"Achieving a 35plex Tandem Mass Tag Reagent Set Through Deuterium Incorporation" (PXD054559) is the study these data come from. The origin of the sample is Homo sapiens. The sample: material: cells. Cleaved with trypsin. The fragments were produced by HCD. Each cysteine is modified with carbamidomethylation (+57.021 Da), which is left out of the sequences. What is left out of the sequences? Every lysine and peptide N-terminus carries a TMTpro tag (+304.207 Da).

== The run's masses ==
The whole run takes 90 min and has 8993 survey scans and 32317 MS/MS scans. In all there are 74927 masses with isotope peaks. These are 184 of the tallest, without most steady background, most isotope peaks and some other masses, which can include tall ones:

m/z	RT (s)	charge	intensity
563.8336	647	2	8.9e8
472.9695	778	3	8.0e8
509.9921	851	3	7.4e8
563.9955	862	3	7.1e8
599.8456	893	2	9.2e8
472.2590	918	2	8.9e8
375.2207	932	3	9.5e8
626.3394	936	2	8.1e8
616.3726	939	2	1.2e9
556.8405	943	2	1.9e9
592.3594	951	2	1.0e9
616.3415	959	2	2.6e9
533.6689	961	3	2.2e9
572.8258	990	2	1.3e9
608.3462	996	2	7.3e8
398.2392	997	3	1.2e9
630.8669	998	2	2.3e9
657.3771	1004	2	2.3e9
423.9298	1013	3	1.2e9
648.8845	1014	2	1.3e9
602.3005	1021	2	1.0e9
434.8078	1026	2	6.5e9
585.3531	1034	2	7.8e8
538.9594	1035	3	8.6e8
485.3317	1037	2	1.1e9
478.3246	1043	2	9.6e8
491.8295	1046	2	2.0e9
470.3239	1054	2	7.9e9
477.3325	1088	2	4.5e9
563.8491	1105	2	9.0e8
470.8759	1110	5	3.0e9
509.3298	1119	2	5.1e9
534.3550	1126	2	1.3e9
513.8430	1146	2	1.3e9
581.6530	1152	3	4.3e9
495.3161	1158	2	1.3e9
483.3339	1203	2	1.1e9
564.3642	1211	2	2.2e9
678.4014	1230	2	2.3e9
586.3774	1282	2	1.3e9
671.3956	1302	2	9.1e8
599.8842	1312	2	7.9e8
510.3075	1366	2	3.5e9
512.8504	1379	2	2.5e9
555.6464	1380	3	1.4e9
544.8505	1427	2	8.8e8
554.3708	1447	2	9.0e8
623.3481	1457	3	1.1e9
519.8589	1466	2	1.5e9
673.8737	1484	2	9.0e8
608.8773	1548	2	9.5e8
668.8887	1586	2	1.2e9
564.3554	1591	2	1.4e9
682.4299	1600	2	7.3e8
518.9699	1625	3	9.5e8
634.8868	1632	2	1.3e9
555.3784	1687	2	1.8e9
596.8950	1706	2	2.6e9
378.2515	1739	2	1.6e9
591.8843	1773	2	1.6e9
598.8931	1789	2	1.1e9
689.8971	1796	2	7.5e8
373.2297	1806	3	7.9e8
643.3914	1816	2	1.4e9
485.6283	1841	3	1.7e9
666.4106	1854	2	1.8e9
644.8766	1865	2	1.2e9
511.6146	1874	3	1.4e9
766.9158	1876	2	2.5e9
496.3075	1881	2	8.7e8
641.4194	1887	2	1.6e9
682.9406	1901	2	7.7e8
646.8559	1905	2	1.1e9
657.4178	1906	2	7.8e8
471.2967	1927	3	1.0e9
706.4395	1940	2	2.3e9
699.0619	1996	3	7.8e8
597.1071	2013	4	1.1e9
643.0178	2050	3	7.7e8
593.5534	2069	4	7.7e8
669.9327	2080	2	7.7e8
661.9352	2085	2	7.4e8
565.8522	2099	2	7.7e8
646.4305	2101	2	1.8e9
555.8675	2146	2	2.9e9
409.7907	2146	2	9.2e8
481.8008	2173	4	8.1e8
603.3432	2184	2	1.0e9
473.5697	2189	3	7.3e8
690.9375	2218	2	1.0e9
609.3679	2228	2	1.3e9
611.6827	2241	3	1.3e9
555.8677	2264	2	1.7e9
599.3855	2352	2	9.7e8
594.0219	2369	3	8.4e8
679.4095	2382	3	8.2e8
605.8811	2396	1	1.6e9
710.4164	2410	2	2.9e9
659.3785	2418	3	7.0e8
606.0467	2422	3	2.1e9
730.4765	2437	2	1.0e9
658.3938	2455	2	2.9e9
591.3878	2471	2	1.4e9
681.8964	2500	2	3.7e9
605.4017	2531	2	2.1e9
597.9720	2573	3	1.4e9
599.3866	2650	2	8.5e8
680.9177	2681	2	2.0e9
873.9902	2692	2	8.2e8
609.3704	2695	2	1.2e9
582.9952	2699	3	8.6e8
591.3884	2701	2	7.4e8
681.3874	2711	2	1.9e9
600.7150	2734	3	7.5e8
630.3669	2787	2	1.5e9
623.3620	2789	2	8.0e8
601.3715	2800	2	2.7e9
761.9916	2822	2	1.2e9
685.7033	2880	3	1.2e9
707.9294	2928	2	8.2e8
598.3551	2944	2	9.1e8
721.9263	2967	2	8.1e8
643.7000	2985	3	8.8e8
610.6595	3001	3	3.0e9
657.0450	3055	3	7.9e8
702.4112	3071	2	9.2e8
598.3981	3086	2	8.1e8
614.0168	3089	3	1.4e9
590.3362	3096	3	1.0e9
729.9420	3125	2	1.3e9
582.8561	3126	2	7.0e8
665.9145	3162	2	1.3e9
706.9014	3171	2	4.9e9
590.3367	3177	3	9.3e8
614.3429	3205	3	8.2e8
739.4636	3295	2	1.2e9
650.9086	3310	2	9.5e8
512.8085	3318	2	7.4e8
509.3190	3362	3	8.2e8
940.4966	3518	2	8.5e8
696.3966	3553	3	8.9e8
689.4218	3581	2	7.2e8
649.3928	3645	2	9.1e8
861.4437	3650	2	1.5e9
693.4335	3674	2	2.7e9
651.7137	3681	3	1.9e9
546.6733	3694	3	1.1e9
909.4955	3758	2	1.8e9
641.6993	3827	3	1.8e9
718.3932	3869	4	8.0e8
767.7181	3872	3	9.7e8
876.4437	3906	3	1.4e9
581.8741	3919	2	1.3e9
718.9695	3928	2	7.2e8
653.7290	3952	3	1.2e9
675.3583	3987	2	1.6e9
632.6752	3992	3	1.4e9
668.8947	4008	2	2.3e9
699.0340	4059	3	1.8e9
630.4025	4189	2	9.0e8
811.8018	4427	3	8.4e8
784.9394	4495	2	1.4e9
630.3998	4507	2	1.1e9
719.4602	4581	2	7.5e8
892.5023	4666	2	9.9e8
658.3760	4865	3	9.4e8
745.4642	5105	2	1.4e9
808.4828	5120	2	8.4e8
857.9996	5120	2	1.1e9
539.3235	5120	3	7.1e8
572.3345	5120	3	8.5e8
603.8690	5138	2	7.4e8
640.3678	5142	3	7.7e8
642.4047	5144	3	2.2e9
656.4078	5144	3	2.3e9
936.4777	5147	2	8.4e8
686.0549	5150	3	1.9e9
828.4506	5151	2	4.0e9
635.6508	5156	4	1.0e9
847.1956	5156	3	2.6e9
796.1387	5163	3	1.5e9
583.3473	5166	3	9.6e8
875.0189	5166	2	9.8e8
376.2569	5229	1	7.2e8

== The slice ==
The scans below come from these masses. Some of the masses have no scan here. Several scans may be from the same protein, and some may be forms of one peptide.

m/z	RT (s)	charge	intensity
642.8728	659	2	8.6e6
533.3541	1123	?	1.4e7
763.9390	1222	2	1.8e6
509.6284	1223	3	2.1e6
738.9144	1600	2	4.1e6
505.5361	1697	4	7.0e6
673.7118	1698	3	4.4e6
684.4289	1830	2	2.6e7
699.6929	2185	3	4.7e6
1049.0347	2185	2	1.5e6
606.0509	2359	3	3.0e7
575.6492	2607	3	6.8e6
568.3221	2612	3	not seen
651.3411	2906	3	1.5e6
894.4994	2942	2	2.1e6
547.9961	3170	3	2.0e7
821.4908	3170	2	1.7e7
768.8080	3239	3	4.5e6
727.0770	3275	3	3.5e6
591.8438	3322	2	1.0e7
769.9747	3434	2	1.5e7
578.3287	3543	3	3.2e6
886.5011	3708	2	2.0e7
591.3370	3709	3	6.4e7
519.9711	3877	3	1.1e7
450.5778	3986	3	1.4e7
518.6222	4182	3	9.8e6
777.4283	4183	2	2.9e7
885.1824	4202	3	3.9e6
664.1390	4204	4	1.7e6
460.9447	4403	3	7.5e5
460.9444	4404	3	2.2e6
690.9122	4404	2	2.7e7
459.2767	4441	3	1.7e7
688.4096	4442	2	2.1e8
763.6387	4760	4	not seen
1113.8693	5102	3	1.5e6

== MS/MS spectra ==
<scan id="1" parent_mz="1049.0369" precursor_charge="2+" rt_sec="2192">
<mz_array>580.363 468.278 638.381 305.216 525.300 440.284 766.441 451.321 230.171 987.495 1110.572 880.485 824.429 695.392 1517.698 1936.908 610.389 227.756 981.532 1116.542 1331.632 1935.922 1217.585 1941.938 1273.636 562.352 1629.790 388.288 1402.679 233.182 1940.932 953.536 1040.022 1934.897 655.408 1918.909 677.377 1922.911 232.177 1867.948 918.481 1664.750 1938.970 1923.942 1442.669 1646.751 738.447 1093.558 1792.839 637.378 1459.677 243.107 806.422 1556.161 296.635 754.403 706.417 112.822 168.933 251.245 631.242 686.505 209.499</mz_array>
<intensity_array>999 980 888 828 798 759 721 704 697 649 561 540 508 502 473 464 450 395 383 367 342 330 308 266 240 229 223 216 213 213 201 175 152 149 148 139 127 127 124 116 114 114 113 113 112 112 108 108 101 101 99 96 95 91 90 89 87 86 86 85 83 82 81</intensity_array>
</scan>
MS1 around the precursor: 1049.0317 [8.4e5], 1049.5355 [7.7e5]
Peptide matches: {"YGLQNTEYEDEK": "firm, 99%"}
From: Angiogenic factor with G patch and FHA domains 1 (AGGF1, Q8N302)
Peaks accounted for: y1 = 451.321, y2 = 580.363, y3 = 695.392, y4 = 824.429, y5 = 987.495, y6 = 1116.542, y7 = 1217.585, y8 = 1331.632, y9 = 1459.677, y11 = 1629.790, b1 = 468.278, b2 = 525.300, b3 = 638.381, b4 = 766.441, b5 = 880.485, b6 = 981.532, b7 = 1110.572, b8 = 1273.636, b9 = 1402.679, b10 = 1517.698, b11 = 1646.751, y2-H2O = 562.352, y3-H2O = 677.377, y4-H2O = 806.422, y9-NH3 = 1442.669, b7-NH3 = 1093.558, a1 = 440.284, a3 = 610.389, a4 = 738.447, a6 = 953.536, prec-H2O 2+ = 1040.022, internal QN = 243.107, tag ion = 305.216

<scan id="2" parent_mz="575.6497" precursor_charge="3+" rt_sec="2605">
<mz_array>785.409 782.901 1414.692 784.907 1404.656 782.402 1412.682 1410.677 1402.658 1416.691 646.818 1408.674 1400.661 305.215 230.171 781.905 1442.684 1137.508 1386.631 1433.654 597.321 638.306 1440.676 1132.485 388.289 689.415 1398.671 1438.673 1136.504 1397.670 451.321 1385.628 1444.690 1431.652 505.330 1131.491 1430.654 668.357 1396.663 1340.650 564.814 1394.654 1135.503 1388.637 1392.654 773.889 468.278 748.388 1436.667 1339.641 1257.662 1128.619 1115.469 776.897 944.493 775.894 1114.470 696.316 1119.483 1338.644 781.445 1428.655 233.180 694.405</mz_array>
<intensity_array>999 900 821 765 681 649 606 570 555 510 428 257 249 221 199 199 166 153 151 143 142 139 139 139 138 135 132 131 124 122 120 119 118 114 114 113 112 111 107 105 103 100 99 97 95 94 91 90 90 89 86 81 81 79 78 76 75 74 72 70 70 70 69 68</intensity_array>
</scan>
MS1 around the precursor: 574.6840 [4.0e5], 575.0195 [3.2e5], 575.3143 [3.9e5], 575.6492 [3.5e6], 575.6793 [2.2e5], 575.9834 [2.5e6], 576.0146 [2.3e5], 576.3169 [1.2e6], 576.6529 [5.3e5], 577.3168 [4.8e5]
Peptide matches: {"YEAIVEENK with a sodium ion in place of a proton (+21.982 Da); the site is not settled": "tentative, 40%"}
From: c-Myc-binding protein (MYCBP, Q99417), if the peptide is right
Peaks accounted for: y1 = 451.321, y3 = 694.405, y5 = 944.493, y7 = 1128.619, y7 2+ = 564.814, y8 = 1257.662, b1 = 468.278, b2 = 597.321, b3 = 668.357, b4 = 781.445, tag ion = 305.215

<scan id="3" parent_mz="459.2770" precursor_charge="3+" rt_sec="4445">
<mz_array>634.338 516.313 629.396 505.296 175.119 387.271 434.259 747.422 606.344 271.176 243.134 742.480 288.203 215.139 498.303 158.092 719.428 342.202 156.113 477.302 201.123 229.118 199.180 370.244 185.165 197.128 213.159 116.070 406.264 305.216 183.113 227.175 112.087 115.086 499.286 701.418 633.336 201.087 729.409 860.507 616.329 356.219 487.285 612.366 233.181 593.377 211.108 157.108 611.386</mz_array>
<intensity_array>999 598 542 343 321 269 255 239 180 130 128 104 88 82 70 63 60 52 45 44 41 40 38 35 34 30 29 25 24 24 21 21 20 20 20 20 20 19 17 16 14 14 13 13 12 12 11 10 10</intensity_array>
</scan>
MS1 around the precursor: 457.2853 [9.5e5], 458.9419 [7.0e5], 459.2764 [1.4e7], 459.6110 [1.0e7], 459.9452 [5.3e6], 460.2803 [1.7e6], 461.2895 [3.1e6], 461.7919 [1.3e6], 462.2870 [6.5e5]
Peptide matches: {"EAEILEVLR": "firm, 99%"}
From: Oxygen-dependent coproporphyrinogen-III oxidase, mitochondrial (CPOX, P36551)
Peaks accounted for: y1 = 175.119, y2 = 288.203, y3 = 387.271, y4 = 516.313, y5 = 629.396, y6 = 742.480, b1 = 434.259, b2 = 505.296, b3 = 634.338, b4 = 747.422, b5 = 860.507, y1-H2O = 157.108, y1-NH3 = 158.092, y2-NH3 = 271.176, y3-NH3 = 370.244, y4-H2O = 498.303, y4-NH3 = 499.286, y5-H2O = 611.386, y5-NH3 = 612.366, b2-H2O = 487.285, b3-H2O = 616.329, b4-H2O = 729.409, a1 = 406.264, a2 = 477.302, a3 = 606.344, a4 = 719.428, internal VL-CO = 185.165, internal IL-CO = 199.180, internal AE = 201.087, internal EV-CO = 201.123, internal EV-H2O = 211.108, internal VL = 213.159, internal EI-CO = 215.139, internal IL = 227.175, internal EV = 229.118, internal EI = 243.134, internal LEV = 342.202, internal EIL = 356.219, imm R-NH3 = 112.087, tag ion = 305.216

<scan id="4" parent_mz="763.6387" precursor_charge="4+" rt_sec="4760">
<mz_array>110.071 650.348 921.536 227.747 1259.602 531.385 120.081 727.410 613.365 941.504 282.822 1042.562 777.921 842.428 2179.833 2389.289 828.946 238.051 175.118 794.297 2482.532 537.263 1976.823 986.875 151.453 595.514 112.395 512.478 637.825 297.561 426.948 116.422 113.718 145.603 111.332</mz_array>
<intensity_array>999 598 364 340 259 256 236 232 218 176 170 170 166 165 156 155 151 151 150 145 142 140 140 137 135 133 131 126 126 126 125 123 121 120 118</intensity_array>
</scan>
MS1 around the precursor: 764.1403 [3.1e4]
Peptide matches: {"ILFQDYHSFVTHGCTVDNPVLER": "good, 90%"}
From: RAS guanyl-releasing protein 2 (RASGRP2, Q7LDG7)
Peaks accounted for: y1 = 175.118, y5 = 613.365, y6 = 727.410, y7 = 842.428, y8 = 941.504, y9 = 1042.562, y11 = 1259.602, b2 = 531.385, b5 = 921.536, b10 2+ = 777.921, imm H = 110.071, imm F = 120.081

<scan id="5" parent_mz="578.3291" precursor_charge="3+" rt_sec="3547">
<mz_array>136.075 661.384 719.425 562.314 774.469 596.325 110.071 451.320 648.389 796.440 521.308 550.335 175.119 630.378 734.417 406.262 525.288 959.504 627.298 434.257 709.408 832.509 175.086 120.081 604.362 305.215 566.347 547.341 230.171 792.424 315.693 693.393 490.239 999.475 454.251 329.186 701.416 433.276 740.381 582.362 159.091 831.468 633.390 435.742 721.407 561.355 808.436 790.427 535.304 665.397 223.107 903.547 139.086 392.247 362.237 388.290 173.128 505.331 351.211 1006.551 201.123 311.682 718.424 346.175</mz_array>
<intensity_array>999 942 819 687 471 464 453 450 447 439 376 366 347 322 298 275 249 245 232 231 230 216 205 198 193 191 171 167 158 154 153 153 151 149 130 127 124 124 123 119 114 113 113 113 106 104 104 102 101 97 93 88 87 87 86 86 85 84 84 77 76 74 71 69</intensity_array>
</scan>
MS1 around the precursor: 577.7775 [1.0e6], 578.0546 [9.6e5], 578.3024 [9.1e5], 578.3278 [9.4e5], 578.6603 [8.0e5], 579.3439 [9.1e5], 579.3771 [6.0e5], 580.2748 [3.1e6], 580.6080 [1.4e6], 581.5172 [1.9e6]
Peptide matches: {"GAEVLYSLAAAHAR": "firm, 99%"}
From: Alpha-mannosidase 2x (MAN2A2, P49641)
Peaks accounted for: y1 = 175.119, y4 = 454.251, y5 = 525.288, y6 = 596.325, y7 = 709.408, y8 = 796.440, y9 = 959.504, b1 = 362.237, b2 = 433.276, b3 = 562.314, b4 = 661.384, b5 = 774.469, b7-H2O = 1006.551, a4 = 633.390, internal SL-CO = 173.128, internal SL = 201.123, imm H = 110.071, imm Y = 136.075, tag ion = 305.215

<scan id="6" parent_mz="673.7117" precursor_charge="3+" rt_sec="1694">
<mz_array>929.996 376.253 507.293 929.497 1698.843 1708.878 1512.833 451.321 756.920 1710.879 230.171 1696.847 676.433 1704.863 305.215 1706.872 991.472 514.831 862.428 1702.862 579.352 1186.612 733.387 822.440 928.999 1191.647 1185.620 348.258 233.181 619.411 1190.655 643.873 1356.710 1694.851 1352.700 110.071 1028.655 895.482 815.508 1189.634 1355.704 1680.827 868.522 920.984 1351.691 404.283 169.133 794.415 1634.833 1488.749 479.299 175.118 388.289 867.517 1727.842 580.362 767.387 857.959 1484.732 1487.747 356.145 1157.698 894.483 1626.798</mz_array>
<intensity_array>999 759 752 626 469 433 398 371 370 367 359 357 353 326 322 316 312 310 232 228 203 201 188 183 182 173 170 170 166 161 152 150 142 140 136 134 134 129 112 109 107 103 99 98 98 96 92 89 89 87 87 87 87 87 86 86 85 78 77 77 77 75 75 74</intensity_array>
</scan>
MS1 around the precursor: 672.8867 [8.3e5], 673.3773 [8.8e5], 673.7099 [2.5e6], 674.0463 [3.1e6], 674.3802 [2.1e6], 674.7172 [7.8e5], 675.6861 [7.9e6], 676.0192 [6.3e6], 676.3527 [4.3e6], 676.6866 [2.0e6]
Peptide matches: {"AMPEEEPVRGPAK": "firm, 99%"}
From: Probable ATP-dependent RNA helicase DDX27 (DDX27, Q96GQ7)
Peaks accounted for: y1 = 451.321, y3 = 619.411, y4 = 676.433, y7 = 1028.655, y7 2+ = 514.831, y8 = 1157.698, y8 2+ = 579.352, y9 2+ = 643.873, y11 = 1512.833, y11 2+ = 756.920, y12 2+ = 822.440, b1 = 376.253, b2 = 507.293, b4 = 733.387, b5 = 862.428, b6 = 991.472, y5-NH3 = 815.508, a1 = 348.258, a2 = 479.299, internal PEE = 356.145, tag ion = 305.215

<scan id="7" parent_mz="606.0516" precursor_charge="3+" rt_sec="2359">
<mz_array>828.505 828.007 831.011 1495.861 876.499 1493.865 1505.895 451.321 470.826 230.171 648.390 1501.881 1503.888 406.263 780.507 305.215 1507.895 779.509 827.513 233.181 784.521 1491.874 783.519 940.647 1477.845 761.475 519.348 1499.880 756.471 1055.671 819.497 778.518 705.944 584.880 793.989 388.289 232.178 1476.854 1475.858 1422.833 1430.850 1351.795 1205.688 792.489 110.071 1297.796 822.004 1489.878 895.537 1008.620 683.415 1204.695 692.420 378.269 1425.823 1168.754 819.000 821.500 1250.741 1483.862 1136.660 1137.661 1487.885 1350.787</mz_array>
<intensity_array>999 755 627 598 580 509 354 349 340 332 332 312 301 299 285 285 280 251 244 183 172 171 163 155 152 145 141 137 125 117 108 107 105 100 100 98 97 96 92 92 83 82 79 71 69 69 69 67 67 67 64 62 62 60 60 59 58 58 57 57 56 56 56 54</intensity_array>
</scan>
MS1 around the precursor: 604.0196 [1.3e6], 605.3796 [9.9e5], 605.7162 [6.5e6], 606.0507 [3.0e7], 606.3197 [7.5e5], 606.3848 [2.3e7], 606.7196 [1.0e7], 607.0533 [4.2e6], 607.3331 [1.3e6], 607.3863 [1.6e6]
Peptide matches: {"TIELDGKK": "firm, 99%"}
From: Ras-related protein Rab-8B (RAB8B, Q92930)
Peaks accounted for: y1 = 451.321, y3 = 940.647, y3 2+ = 470.826, y4 = 1055.671, y5 = 1168.754, y5 2+ = 584.880, y6 = 1297.796, y7 2+ = 705.944, b1 = 406.263, b2 = 519.348, b3 = 648.390, b4 = 761.475, b5 = 876.499, b7 2+ = 683.415, a1 = 378.269, tag ion = 305.215

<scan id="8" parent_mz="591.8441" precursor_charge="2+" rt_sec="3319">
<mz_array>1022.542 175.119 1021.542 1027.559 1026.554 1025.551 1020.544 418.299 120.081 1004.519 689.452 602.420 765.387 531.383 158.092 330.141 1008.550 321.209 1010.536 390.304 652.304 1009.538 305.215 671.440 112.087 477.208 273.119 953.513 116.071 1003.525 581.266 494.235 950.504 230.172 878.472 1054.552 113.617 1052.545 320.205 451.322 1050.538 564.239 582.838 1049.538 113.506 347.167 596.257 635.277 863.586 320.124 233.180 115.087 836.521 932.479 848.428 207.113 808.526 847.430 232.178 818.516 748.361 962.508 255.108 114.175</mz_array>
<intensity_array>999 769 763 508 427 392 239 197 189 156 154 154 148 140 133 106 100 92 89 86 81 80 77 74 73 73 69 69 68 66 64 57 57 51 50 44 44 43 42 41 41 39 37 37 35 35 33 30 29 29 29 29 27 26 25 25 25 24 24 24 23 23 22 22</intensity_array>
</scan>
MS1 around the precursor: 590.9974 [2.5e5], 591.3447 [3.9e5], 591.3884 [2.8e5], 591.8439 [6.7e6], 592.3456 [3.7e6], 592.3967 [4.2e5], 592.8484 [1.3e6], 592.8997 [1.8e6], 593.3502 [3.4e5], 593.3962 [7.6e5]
Peptide matches: {"LLASFGDR": "firm, 99%"}
From: JmjC domain-containing protein 8 (JMJD8, Q96S16)
Peaks accounted for: y1 = 175.119, y3 = 347.167, y4 = 494.235, y5 = 581.266, y6 = 652.304, y7 = 765.387, b1 = 418.299, b2 = 531.383, b3 = 602.420, b4 = 689.452, b5 = 836.521, y1-NH3 = 158.092, y2-NH3 = 273.119, y3-NH3 = 330.141, y4-NH3 = 477.208, y5-NH3 = 564.239, y6-NH3 = 635.277, y7-NH3 = 748.361, b4-H2O = 671.440, b5-H2O = 818.516, a1 = 390.304, a5 = 808.526, prec-H2O 2+ = 582.838, internal FGD = 320.124, imm R-NH3 = 112.087, imm F = 120.081, tag ion = 305.215

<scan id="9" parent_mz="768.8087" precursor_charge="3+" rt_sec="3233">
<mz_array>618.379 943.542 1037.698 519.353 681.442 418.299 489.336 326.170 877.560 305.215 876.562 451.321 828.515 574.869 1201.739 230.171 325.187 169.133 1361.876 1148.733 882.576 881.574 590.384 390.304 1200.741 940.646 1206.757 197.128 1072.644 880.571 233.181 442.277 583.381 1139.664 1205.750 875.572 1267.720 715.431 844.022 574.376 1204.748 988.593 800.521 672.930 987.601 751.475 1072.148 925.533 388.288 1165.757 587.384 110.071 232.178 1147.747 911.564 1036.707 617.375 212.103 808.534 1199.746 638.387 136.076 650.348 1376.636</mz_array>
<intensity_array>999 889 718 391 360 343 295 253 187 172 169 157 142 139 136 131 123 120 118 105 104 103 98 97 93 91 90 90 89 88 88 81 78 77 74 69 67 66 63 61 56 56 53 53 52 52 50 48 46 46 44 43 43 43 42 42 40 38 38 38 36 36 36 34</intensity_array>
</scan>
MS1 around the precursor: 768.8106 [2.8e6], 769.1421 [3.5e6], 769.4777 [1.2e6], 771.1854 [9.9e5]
Peptide matches: {"LAEPLDPVQPGKK": "firm, 99%"}
From: Cytoplasmic aconitate hydratase (ACO1, P21399)
Peaks accounted for: y1 = 451.321, y3 = 940.646, y4 = 1037.698, y4 2+ = 519.353, y5 = 1165.757, y5 2+ = 583.381, y7 = 1361.876, y7 2+ = 681.442, y10 2+ = 844.022, b1 = 418.299, b2 = 489.336, b3 = 618.379, b4 = 715.431, b5 = 828.515, b6 = 943.542, b8 = 1139.664, b9 = 1267.720, y5-NH3 = 1148.733, y5-NH3 2+ = 574.869, y7-NH3 2+ = 672.930, b6-H2O = 925.533, a1 = 390.304, a3 = 590.384, a5 = 800.521, internal PV-CO = 169.133, internal PV = 197.128, internal PVQ = 325.187, internal PLD = 326.170, internal PGK = 587.384, internal PLDPVQ = 650.348, internal PVQPGK = 911.564, tag ion = 305.215

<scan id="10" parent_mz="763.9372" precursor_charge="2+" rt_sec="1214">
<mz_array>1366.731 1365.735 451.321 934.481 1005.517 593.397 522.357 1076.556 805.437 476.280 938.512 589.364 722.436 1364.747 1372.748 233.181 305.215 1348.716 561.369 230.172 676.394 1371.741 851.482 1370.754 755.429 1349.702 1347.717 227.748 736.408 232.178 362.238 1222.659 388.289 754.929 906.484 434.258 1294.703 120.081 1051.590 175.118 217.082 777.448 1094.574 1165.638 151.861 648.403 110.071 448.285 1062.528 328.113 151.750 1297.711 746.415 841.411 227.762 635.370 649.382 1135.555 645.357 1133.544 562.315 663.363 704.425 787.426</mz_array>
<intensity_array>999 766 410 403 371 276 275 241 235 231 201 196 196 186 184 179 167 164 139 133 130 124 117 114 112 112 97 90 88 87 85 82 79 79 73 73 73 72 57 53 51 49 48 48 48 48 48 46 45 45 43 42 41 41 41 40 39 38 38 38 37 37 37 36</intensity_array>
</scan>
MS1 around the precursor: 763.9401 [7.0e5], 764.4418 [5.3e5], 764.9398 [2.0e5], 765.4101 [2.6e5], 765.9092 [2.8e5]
Peptide matches: {"GNLSEEAAK": "firm, 99%"}
From: Oxygen-dependent coproporphyrinogen-III oxidase, mitochondrial (CPOX, P36551)
Peaks accounted for: y1 = 451.321, y2 = 522.357, y3 = 593.397, y4 = 722.436, y5 = 851.482, y6 = 938.512, y7 = 1051.590, y8 = 1165.638, b1 = 362.238, b2 = 476.280, b3 = 589.364, b4 = 676.394, b5 = 805.437, b6 = 934.481, b7 = 1005.517, b8 = 1076.556, y4-H2O = 704.425, b5-H2O = 787.426, a2 = 448.285, a3 = 561.369, a4 = 648.403, a5 = 777.448, a6 = 906.484, prec-H2O 2+ = 754.929, prec-NH3 2+ = 755.429, internal SE = 217.082, tag ion = 305.215

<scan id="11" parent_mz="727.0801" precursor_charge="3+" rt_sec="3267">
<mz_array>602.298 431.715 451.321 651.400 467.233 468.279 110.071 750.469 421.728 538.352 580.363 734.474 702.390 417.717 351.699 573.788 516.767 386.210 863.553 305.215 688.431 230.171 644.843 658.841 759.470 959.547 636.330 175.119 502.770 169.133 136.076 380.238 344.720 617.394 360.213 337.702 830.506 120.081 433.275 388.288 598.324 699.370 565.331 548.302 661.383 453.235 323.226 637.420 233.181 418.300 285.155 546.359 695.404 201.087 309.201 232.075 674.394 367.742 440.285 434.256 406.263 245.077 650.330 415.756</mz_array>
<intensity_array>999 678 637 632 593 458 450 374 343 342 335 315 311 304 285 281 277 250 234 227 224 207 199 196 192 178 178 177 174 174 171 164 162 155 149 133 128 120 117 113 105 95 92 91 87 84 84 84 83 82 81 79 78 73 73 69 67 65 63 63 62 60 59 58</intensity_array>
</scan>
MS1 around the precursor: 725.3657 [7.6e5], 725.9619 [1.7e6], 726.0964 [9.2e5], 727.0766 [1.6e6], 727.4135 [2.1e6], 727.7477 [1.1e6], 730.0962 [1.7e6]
Peptide matches: {"YPHCAVNGLLVAEK": "firm, 99%"}
From: ER membrane protein complex subunit 8 (EMC8, O43402)
Peaks accounted for: y1 = 451.321, y2 = 580.363, y3 = 651.400, y4 = 750.469, y5 = 863.553, b1 = 468.279, b2 = 565.331, b3 = 702.390, b3 2+ = 351.699, b4 2+ = 431.715, b5 2+ = 467.233, b6 2+ = 516.767, b7 2+ = 573.788, b8 2+ = 602.298, b9 2+ = 658.841, b9-NH3 2+ = 650.330, a1 = 440.285, a3 = 674.394, internal AE = 201.087, internal CA = 232.075, internal AVN = 285.155, imm H = 110.071, imm Y = 136.076, tag ion = 305.215

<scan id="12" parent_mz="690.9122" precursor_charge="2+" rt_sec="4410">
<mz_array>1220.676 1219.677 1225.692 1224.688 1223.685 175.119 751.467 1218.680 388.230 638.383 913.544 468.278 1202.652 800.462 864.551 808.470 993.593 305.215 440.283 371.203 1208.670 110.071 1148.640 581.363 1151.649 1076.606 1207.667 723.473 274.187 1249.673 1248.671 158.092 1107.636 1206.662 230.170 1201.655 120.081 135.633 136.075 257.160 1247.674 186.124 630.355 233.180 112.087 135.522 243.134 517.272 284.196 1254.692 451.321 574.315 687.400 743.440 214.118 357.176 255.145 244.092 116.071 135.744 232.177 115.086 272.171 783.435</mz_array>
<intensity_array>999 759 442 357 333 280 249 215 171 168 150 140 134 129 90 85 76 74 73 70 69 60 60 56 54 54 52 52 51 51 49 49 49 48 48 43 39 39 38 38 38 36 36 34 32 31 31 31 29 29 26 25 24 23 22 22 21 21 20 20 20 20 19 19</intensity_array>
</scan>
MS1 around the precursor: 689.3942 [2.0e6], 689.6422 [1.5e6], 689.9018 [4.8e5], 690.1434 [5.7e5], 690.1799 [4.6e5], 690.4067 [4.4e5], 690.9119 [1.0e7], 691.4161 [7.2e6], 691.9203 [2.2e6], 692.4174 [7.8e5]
Peptide matches: {"YLGLLENVR": "firm, 99%"}
From: Unconventional myosin-Ib (MYO1B, O43795) (or a close relative)
Peaks accounted for: y1 = 175.119, y2 = 274.187, y3 = 388.230, y4 = 517.272, y5 = 630.355, y6 = 743.440, y7 = 800.462, y8 = 913.544, b1 = 468.278, b2 = 581.363, b3 = 638.383, b4 = 751.467, b5 = 864.551, b6 = 993.593, b7 = 1107.636, y1-NH3 = 158.092, y2-NH3 = 257.160, y3-NH3 = 371.203, y7-NH3 = 783.435, a1 = 440.283, a4 = 723.473, internal LGL = 284.196, internal LEN = 357.176, imm R-NH3 = 112.087, imm Y = 136.075, tag ion = 305.215

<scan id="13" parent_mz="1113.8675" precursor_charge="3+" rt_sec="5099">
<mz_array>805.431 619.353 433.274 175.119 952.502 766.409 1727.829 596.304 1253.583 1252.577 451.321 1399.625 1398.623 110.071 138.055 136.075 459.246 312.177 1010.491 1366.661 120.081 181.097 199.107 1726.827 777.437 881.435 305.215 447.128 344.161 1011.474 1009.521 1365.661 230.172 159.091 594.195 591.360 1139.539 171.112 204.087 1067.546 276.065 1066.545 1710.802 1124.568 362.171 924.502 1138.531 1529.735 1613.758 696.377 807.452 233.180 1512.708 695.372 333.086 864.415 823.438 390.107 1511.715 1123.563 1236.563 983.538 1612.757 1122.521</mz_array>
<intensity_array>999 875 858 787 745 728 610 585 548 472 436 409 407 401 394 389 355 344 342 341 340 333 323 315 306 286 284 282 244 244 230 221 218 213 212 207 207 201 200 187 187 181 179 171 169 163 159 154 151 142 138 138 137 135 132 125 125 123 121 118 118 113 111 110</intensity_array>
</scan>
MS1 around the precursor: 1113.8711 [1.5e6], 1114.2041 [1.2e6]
Peptide matches: {"QWWFGGGCDLTPTYLNQEDAVHFHR at M+1": "good, 85%"}
From: Oxygen-dependent coproporphyrinogen-III oxidase, mitochondrial (CPOX, P36551)
Peaks accounted for: y1 = 175.119, y2 = 312.177, y3 = 459.246, y4 = 596.304, y5 = 695.372, y6 = 766.409, y7 = 881.435, y9 = 1138.531, y10 = 1252.577, y11 = 1365.661, y14 = 1726.827, b1 = 433.274, b2 = 619.353, b3 = 805.431, b4 = 952.502, b5 = 1009.521, b6 = 1066.545, b7 = 1123.563, b9 = 1398.623, b10 = 1511.715, b11 = 1612.757, y7-NH3 = 864.415, a2 = 591.360, a3 = 777.437, a4 = 924.502, internal AV = 171.112, internal TP-H2O = 181.097, internal TP = 199.107, internal CD = 276.065, internal GCD = 333.086, internal PTY-H2O = 344.161, internal PTY = 362.171, internal GGCD = 390.107, imm H = 110.071, imm F = 120.081, imm Y = 136.075, imm W = 159.091, tag ion = 305.215, y5 isotope = 696.377, b6 isotope = 1067.546, b7 isotope = 1124.568, y9 isotope = 1139.539, y10 isotope = 1253.583, y11 isotope = 1366.661, b9 isotope = 1399.625, b10 isotope = 1512.708, b11 isotope = 1613.758, y14 isotope = 1727.829

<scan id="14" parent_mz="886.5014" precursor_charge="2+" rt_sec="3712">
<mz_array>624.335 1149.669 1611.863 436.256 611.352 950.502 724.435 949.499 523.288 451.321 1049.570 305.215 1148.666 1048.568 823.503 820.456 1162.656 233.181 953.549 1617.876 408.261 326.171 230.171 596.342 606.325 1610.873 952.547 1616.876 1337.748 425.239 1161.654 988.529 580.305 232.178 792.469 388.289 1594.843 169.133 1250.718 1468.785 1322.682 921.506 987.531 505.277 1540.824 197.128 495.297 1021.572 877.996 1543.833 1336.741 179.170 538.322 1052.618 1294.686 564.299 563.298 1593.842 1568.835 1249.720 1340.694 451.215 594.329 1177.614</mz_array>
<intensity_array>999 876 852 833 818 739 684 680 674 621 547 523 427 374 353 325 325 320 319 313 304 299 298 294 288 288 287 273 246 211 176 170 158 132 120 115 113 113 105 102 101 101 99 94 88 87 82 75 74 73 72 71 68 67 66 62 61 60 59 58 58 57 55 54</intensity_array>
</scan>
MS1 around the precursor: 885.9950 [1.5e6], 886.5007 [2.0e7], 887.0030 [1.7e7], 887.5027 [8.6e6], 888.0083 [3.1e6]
Peptide matches: {"MSTPVEVLCK": "firm, 99%"}
From: Casein kinase I isoform alpha (CSNK1A1, P48729) (or a close relative)
Peaks accounted for: y1 = 451.321, y2 = 611.352, y3 = 724.435, y4 = 823.503, y5 = 952.547, y7 = 1148.666, y8 = 1249.720, y9 = 1336.741, b1 = 436.256, b2 = 523.288, b3 = 624.335, b5 = 820.456, b6 = 949.499, b7 = 1048.568, b8 = 1161.654, y2-NH3 = 594.329, b2-H2O = 505.277, b3-H2O = 606.325, a1 = 408.261, a2 = 495.297, a3 = 596.342, a6 = 921.506, prec-NH3 2+ = 877.996, internal PV-CO = 169.133, internal PV = 197.128, internal PVE = 326.171, internal PVEV = 425.239, internal PVEVL = 538.322, tag ion = 305.215, b6 isotope = 950.502, y5 isotope = 953.549

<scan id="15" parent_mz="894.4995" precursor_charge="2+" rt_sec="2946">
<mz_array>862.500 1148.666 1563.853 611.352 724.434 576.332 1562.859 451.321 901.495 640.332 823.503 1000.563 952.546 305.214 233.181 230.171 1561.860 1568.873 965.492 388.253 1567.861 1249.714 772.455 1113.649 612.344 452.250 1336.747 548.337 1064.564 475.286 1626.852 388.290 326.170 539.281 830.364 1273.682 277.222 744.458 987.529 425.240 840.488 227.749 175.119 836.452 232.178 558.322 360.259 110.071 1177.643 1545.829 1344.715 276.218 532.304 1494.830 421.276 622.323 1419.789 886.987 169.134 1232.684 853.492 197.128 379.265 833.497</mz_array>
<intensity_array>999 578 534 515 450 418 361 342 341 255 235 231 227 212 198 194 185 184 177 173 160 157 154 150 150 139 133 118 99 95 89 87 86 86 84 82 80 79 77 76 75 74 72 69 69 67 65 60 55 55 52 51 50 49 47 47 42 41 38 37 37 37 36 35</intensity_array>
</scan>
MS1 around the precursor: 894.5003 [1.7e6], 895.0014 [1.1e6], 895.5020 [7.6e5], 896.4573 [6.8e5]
Relative to scan 14, this peptide measures about 16.00 Da heavier. Shared peaks include that scan's y1, y2, y3, y4, y5, y7, y8 and y9. Moved by the same mass: that scan's b1 to 452.250, b2 to 539.281, b3 to 640.332, b5 to 836.452, b6 to 965.492.
Peptide matches: {"M(ox)STPVEVLCK": "firm, 99%"}
From: Casein kinase I isoform alpha (CSNK1A1, P48729) (or a close relative)
Peaks accounted for: y1 = 451.321, y2 = 611.352, y3 = 724.434, y4 = 823.503, y5 = 952.546, y7 = 1148.666, y8 = 1249.714, y9 = 1336.747, b1 = 452.250, b2 = 539.281, b3 = 640.332, b5 = 836.452, b6 = 965.492, b7 = 1064.564, b8 = 1177.643, y8-NH3 = 1232.684, b2-CH4SO = 475.286, b3-CH4SO = 576.332, b3-H2O = 622.323, b5-CH4SO = 772.455, b6-CH4SO = 901.495, b7-CH4SO = 1000.563, b8-CH4SO = 1113.649, b9-CH4SO = 1273.682, prec-CH4SO 2+ = 862.500, internal PVE = 326.170, internal PVEV = 425.240, tag ion = 305.214

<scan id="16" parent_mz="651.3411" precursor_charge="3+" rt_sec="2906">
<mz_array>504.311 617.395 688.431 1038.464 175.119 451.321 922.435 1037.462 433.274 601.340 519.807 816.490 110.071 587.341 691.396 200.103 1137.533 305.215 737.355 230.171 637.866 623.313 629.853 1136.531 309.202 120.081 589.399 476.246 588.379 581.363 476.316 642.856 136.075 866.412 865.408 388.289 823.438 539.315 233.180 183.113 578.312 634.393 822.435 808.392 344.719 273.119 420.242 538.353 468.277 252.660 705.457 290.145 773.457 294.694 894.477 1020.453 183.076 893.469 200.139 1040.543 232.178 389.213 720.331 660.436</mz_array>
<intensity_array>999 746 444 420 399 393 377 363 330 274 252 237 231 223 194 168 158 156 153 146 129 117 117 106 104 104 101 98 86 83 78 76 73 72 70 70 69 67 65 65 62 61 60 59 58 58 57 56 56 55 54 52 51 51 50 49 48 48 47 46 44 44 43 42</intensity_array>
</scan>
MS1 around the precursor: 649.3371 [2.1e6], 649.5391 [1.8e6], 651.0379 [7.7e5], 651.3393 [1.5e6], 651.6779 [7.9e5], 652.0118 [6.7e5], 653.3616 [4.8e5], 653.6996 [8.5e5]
Peptide matches: {"QALAQVDGGANFSVDR": "firm, 99%"}
From: Oxygen-dependent coproporphyrinogen-III oxidase, mitochondrial (CPOX, P36551)
Peaks accounted for: y1 = 175.119, y2 = 290.145, y3 = 389.213, y4 = 476.246, y5 = 623.313, y6 = 737.355, y7 = 808.392, y8 = 865.408, y9 = 922.435, y10 = 1037.462, y11 = 1136.531, b1 = 433.274, b2 = 504.311, b3 = 617.395, b4 = 688.431, b5 = 816.490, y2-NH3 = 273.119, y6-NH3 = 720.331, a2 = 476.316, a3 = 589.399, a4 = 660.436, internal AQ = 200.103, imm F = 120.081, tag ion = 305.215, y8 isotope = 866.412, y10 isotope = 1038.464

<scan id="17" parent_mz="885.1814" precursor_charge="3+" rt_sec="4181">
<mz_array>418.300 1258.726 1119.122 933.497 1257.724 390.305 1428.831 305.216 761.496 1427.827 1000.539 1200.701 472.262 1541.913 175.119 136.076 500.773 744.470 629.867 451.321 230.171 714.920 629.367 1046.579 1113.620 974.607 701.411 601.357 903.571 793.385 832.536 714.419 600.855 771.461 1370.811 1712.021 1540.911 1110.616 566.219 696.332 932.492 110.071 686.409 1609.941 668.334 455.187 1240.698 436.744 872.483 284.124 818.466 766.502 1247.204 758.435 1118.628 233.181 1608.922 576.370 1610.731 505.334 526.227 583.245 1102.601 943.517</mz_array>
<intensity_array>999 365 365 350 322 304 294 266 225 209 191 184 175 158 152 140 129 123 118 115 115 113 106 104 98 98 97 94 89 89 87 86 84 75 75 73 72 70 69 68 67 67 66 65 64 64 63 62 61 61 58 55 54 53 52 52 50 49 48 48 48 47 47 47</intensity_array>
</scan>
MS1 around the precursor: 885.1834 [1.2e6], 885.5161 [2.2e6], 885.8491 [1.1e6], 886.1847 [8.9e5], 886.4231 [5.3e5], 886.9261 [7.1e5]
Peptide matches: {"LPGEGNAGLLGLGPEAAAPGKR": "firm, 99%"}
From: Bromodomain-containing protein 2 (BRD2, P25440)
Peaks accounted for: y1 = 175.119, y4 = 761.496, y5 = 832.536, y6 = 903.571, y7 = 974.607, y9 = 1200.701, y9 2+ = 600.855, y10 = 1257.724, y10 2+ = 629.367, y11 = 1370.811, y12 = 1427.827, y12 2+ = 714.419, y13 = 1540.911, y21 2+ = 1118.628, b1 = 418.300, b4 = 701.411, b5 = 758.435, b6 = 872.483, b7 = 943.517, b8 = 1000.539, b9 = 1113.620, y4-NH3 = 744.470, y10-NH3 = 1240.698, a1 = 390.305, internal PGE = 284.124, internal PGEGN = 455.187, internal PGEGNA = 526.227, tag ion = 305.216, y9 2+ isotope = 601.357, y10 2+ isotope = 629.867, y12 2+ isotope = 714.920, y10 isotope = 1258.726, y12 isotope = 1428.831

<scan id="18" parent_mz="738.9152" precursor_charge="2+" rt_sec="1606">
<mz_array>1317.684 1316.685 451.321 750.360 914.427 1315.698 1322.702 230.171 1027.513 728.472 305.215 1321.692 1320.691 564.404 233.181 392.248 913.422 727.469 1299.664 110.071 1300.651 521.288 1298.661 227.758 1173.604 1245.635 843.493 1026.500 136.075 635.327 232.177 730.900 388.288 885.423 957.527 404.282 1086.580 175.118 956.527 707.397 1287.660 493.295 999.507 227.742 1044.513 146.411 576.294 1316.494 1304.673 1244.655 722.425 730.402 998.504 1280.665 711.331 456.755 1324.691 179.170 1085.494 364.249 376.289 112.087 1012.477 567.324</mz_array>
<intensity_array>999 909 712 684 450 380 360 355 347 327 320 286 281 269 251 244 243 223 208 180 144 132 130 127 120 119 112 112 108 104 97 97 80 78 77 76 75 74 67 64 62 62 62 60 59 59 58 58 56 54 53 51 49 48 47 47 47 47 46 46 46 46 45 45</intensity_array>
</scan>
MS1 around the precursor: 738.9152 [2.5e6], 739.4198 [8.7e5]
Peptide matches: {"SENDYLK": "firm, 99%"}
From: Microtubule cross-linking factor 1 (MTCL1, Q9Y4B5) (or a close relative)
Peaks accounted for: y1 = 451.321, y2 = 564.404, y3 = 727.469, y5 = 956.527, b1 = 392.248, b2 = 521.288, b3 = 635.327, b4 = 750.360, b5 = 913.422, b6 = 1026.500, a1 = 364.249, a2 = 493.295, a5 = 885.423, prec-NH3 2+ = 730.402, imm Y = 136.075, tag ion = 305.215, y5 isotope = 957.527

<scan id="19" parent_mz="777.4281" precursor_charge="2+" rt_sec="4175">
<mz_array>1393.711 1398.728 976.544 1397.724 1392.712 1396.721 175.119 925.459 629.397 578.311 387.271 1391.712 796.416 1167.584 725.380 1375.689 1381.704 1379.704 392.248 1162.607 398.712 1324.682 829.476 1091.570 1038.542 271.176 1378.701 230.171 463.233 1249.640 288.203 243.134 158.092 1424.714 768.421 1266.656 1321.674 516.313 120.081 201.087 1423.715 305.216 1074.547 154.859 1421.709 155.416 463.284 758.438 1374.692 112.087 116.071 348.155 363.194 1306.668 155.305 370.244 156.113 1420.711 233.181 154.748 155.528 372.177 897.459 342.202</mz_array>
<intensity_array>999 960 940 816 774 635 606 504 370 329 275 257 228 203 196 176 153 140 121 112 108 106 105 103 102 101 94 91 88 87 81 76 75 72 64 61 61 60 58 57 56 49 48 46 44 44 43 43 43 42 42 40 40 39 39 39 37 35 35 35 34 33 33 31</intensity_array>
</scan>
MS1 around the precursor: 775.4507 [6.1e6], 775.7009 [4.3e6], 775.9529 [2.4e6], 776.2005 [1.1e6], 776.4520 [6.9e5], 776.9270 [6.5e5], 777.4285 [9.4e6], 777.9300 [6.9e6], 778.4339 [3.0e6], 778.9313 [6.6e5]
Peptide matches: {"SADFAELEVLR": "firm, 99%"}
From: Protein timeless homolog (TIMELESS, Q9UNS1)
Peaks accounted for: y1 = 175.119, y2 = 288.203, y3 = 387.271, y4 = 516.313, y5 = 629.397, y6 = 758.438, y7 = 829.476, y8 = 976.544, y9 = 1091.570, y10 = 1162.607, b1 = 392.248, b2 = 463.284, b3 = 578.311, b4 = 725.380, b5 = 796.416, b6 = 925.459, b7 = 1038.542, b8 = 1167.584, b9 = 1266.656, y1-NH3 = 158.092, y2-NH3 = 271.176, y3-NH3 = 370.244, y9-NH3 = 1074.547, a6 = 897.459, prec-H2O 2+ = 768.421, internal AE = 201.087, internal EL = 243.134, internal LEV = 342.202, internal FAE = 348.155, internal ELE = 372.177, imm R-NH3 = 112.087, imm F = 120.081, tag ion = 305.216

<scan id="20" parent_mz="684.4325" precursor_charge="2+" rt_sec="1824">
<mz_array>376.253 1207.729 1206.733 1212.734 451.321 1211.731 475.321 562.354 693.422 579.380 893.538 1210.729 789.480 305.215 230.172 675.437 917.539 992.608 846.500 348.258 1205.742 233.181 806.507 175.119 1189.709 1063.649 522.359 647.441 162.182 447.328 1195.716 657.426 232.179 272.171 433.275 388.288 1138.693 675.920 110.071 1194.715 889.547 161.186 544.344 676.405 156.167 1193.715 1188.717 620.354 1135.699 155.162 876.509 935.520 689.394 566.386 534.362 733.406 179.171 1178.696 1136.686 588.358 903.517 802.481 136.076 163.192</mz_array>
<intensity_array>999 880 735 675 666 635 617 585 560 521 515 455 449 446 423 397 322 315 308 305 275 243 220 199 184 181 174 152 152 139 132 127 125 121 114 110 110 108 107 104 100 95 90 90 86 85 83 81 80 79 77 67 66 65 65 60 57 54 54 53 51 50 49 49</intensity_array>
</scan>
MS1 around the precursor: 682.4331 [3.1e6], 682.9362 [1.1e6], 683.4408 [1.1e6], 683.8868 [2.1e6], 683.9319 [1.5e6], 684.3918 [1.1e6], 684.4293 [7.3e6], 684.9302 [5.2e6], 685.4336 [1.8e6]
Peptide matches: {"TRLNGAK": "tentative, 60%"}
From: RAS guanyl-releasing protein 2 (RASGRP2, Q7LDG7), if the peptide is right
Peaks accounted for: y1 = 451.321, y2 = 522.359, y3 = 579.380, y4 = 693.422, y5 = 806.507, b2 = 562.354, b3 = 675.437, b4 = 789.480, b5 = 846.500, b6 = 917.539, y4-NH3 = 676.405, b2-H2O = 544.344, b3-H2O = 657.426, a2 = 534.362, a3 = 647.441, a6 = 889.547, prec-NH3 2+ = 675.920, tag ion = 305.215

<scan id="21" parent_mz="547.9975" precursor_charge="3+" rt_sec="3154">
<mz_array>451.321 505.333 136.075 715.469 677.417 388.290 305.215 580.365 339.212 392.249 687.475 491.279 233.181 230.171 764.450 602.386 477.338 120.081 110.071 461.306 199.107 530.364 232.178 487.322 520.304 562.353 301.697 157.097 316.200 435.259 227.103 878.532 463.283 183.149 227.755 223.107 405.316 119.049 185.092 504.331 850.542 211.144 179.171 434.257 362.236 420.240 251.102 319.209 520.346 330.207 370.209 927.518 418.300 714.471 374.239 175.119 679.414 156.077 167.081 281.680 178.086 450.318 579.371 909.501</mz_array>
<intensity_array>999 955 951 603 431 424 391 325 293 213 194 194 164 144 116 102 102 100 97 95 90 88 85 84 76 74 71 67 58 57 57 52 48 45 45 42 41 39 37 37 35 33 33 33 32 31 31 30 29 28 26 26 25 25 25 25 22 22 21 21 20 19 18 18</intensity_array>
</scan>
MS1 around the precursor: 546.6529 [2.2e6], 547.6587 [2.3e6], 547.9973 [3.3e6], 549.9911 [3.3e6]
Peptide matches: {"SLPIYSPEK": "firm, 99%"}
From: Unconventional myosin-Ib (MYO1B, O43795)
Peaks accounted for: y1 = 451.321, y2 = 580.365, y3 = 677.417, y3 2+ = 339.212, y4 = 764.450, y5 = 927.518, b1 = 392.249, b2 = 505.333, b3 = 602.386, b4 = 715.469, b5 = 878.532, y2-H2O = 562.353, y2-H2O 2+ = 281.680, y3-H2O 2+ = 330.207, y5-H2O = 909.501, b2-H2O = 487.322, a2 = 477.338, a4 = 687.475, a5 = 850.542, internal SP-CO = 157.097, internal SP-H2O = 167.081, internal LP-CO = 183.149, internal SP = 185.092, internal PE-CO = 199.107, internal LP = 211.144, internal YS-CO = 223.107, internal PE = 227.103, internal YS = 251.102, imm Y = 136.075, tag ion = 305.215

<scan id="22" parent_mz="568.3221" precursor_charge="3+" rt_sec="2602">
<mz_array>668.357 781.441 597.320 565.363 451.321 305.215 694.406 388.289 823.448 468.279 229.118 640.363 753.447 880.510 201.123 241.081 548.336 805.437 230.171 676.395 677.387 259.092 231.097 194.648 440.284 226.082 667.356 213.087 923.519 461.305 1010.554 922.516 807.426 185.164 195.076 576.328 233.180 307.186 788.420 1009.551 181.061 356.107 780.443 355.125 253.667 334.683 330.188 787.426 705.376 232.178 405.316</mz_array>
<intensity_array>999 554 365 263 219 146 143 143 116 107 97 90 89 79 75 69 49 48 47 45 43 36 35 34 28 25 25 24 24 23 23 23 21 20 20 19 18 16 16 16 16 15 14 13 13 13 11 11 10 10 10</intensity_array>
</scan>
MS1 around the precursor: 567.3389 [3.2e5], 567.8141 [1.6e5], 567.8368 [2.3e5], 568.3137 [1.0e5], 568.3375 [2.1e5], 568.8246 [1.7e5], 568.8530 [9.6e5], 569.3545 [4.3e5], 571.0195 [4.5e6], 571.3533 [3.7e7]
Peptide matches: {"YEAIVEENK": "firm, 99%"}
From: c-Myc-binding protein (MYCBP, Q99417)
Peaks accounted for: y1 = 451.321, y2 = 565.363, y3 = 694.406, y4 = 823.448, y5 = 922.516, b1 = 468.279, b2 = 597.320, b3 = 668.357, b4 = 781.441, b5 = 880.510, b6 = 1009.551, y2-NH3 = 548.336, y3-H2O = 676.395, y4-H2O = 805.437, a1 = 440.284, a3 = 640.363, a4 = 753.447, internal VE-CO = 201.123, internal VE = 229.118, internal EE-CO = 231.097, internal EE-H2O = 241.081, internal EE = 259.092, tag ion = 305.215, y5 isotope = 923.519

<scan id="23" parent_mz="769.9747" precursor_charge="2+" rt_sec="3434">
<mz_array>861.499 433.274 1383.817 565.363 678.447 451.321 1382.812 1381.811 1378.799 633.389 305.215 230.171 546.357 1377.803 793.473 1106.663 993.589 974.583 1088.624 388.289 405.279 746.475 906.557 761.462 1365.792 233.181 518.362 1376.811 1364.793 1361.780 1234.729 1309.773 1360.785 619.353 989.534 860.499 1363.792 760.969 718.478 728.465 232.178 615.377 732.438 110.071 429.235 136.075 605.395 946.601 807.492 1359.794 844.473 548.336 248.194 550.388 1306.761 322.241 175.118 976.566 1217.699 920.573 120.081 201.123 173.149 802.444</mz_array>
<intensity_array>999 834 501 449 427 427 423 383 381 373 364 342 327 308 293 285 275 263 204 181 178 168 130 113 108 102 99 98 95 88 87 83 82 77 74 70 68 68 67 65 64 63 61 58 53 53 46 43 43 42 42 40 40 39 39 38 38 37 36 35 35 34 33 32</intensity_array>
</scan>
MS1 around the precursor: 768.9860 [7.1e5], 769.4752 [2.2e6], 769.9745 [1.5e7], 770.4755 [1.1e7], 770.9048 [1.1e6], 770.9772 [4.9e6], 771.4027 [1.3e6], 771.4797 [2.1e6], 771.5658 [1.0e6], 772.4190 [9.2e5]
Peptide matches: {"QLSLDINK": "firm, 99%"}
From: Bromodomain-containing protein 2 (BRD2, P25440) (or a close relative)
Peaks accounted for: y1 = 451.321, y2 = 565.363, y3 = 678.447, y4 = 793.473, y5 = 906.557, y6 = 993.589, y7 = 1106.663, b1 = 433.274, b2 = 546.357, b3 = 633.389, b4 = 746.475, b5 = 861.499, b6 = 974.583, b7 = 1088.624, y2-NH3 = 548.336, y6-NH3 = 976.566, b3-H2O = 615.377, b4-H2O = 728.465, b5-NH3 = 844.473, a1 = 405.279, a2 = 518.362, a3 = 605.395, a4 = 718.478, prec-H2O 2+ = 760.969, prec-NH3 2+ = 761.462, internal LS = 201.123, internal LSLD = 429.235, tag ion = 305.215
Likely co-fragmented peptide: QWLQEVK (2+), giving y2 = 550.388, b2 = 619.353, b3 = 732.438, y4 = 807.492, b4 = 860.499, y5 = 920.573, b5 = 989.534

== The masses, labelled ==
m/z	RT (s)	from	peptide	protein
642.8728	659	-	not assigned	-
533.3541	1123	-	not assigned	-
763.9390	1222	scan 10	GNLSEEAAK	CPOX
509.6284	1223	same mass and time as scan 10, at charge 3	GNLSEEAAK	CPOX
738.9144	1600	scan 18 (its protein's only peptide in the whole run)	SENDYLK	MTCL1 (or a close relative) (rests on one peptide)
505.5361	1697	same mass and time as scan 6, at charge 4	AMPEEEPVRGPAK	DDX27
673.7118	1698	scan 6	AMPEEEPVRGPAK	DDX27
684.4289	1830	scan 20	TRLNGAK (uncertain)	RASGRP2, if the peptide is right
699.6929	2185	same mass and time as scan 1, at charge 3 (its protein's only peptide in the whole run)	YGLQNTEYEDEK	AGGF1 (rests on one peptide)
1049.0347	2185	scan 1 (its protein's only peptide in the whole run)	YGLQNTEYEDEK	AGGF1 (rests on one peptide)
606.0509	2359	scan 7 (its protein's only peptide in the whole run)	TIELDGKK	RAB8B (rests on one peptide)
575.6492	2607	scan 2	YEAIVEENK and a sodium ion in place of a proton (+21.982 Da), position not fixed by the fragments (only a guess)	MYCBP, if the peptide is right
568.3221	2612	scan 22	YEAIVEENK	MYCBP
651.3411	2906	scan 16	QALAQVDGGANFSVDR	CPOX
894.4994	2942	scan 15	M(ox)STPVEVLCK	CSNK1A1 (or a close relative)
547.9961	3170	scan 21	SLPIYSPEK	MYO1B
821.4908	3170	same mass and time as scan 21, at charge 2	SLPIYSPEK	MYO1B
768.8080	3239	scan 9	LAEPLDPVQPGKK	ACO1
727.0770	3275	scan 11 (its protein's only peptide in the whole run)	YPHCAVNGLLVAEK	EMC8 (rests on one peptide)
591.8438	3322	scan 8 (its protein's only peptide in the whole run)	LLASFGDR	JMJD8 (rests on one peptide)
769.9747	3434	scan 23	QLSLDINK	BRD2 (or a close relative)
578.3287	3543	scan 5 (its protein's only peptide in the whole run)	GAEVLYSLAAAHAR	MAN2A2 (rests on one peptide)
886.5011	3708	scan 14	MSTPVEVLCK	CSNK1A1 (or a close relative)
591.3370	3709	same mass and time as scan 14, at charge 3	MSTPVEVLCK	CSNK1A1 (or a close relative)
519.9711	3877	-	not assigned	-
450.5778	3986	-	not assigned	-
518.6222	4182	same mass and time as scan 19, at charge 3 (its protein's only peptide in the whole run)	SADFAELEVLR	TIMELESS (rests on one peptide)
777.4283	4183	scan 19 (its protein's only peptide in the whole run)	SADFAELEVLR	TIMELESS (rests on one peptide)
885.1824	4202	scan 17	LPGEGNAGLLGLGPEAAAPGKR	BRD2
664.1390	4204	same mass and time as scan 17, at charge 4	LPGEGNAGLLGLGPEAAAPGKR	BRD2
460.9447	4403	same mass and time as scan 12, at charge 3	YLGLLENVR	MYO1B (or a close relative)
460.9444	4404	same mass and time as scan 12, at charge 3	YLGLLENVR	MYO1B (or a close relative)
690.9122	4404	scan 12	YLGLLENVR	MYO1B (or a close relative)
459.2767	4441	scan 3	EAEILEVLR	CPOX
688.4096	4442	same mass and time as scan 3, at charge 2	EAEILEVLR	CPOX
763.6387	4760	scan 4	ILFQDYHSFVTHGCTVDNPVLER	RASGRP2
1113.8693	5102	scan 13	QWWFGGGCDLTPTYLNQEDAVHFHR at M+1	CPOX

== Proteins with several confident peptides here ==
- Scans 3, 10, 13 and 16: 4 peptides of Oxygen-dependent coproporphyrinogen-III oxidase, mitochondrial (CPOX, P36551). These scans cover residues 165-180, 212-220, 274-298 and 439-447 of its 454 residues.
- Scans 12 and 21: 2 peptides of Unconventional myosin-Ib (MYO1B, O43795). These scans cover residues 60-68 and 618-626 of its 1136 residues. 1 of the peptides could also come from a close relative.
- Scans 17 and 23: 2 peptides of Bromodomain-containing protein 2 (BRD2, P25440). These scans cover residues 11-32 and 649-656 of its 801 residues. 1 of the peptides could also come from a close relative.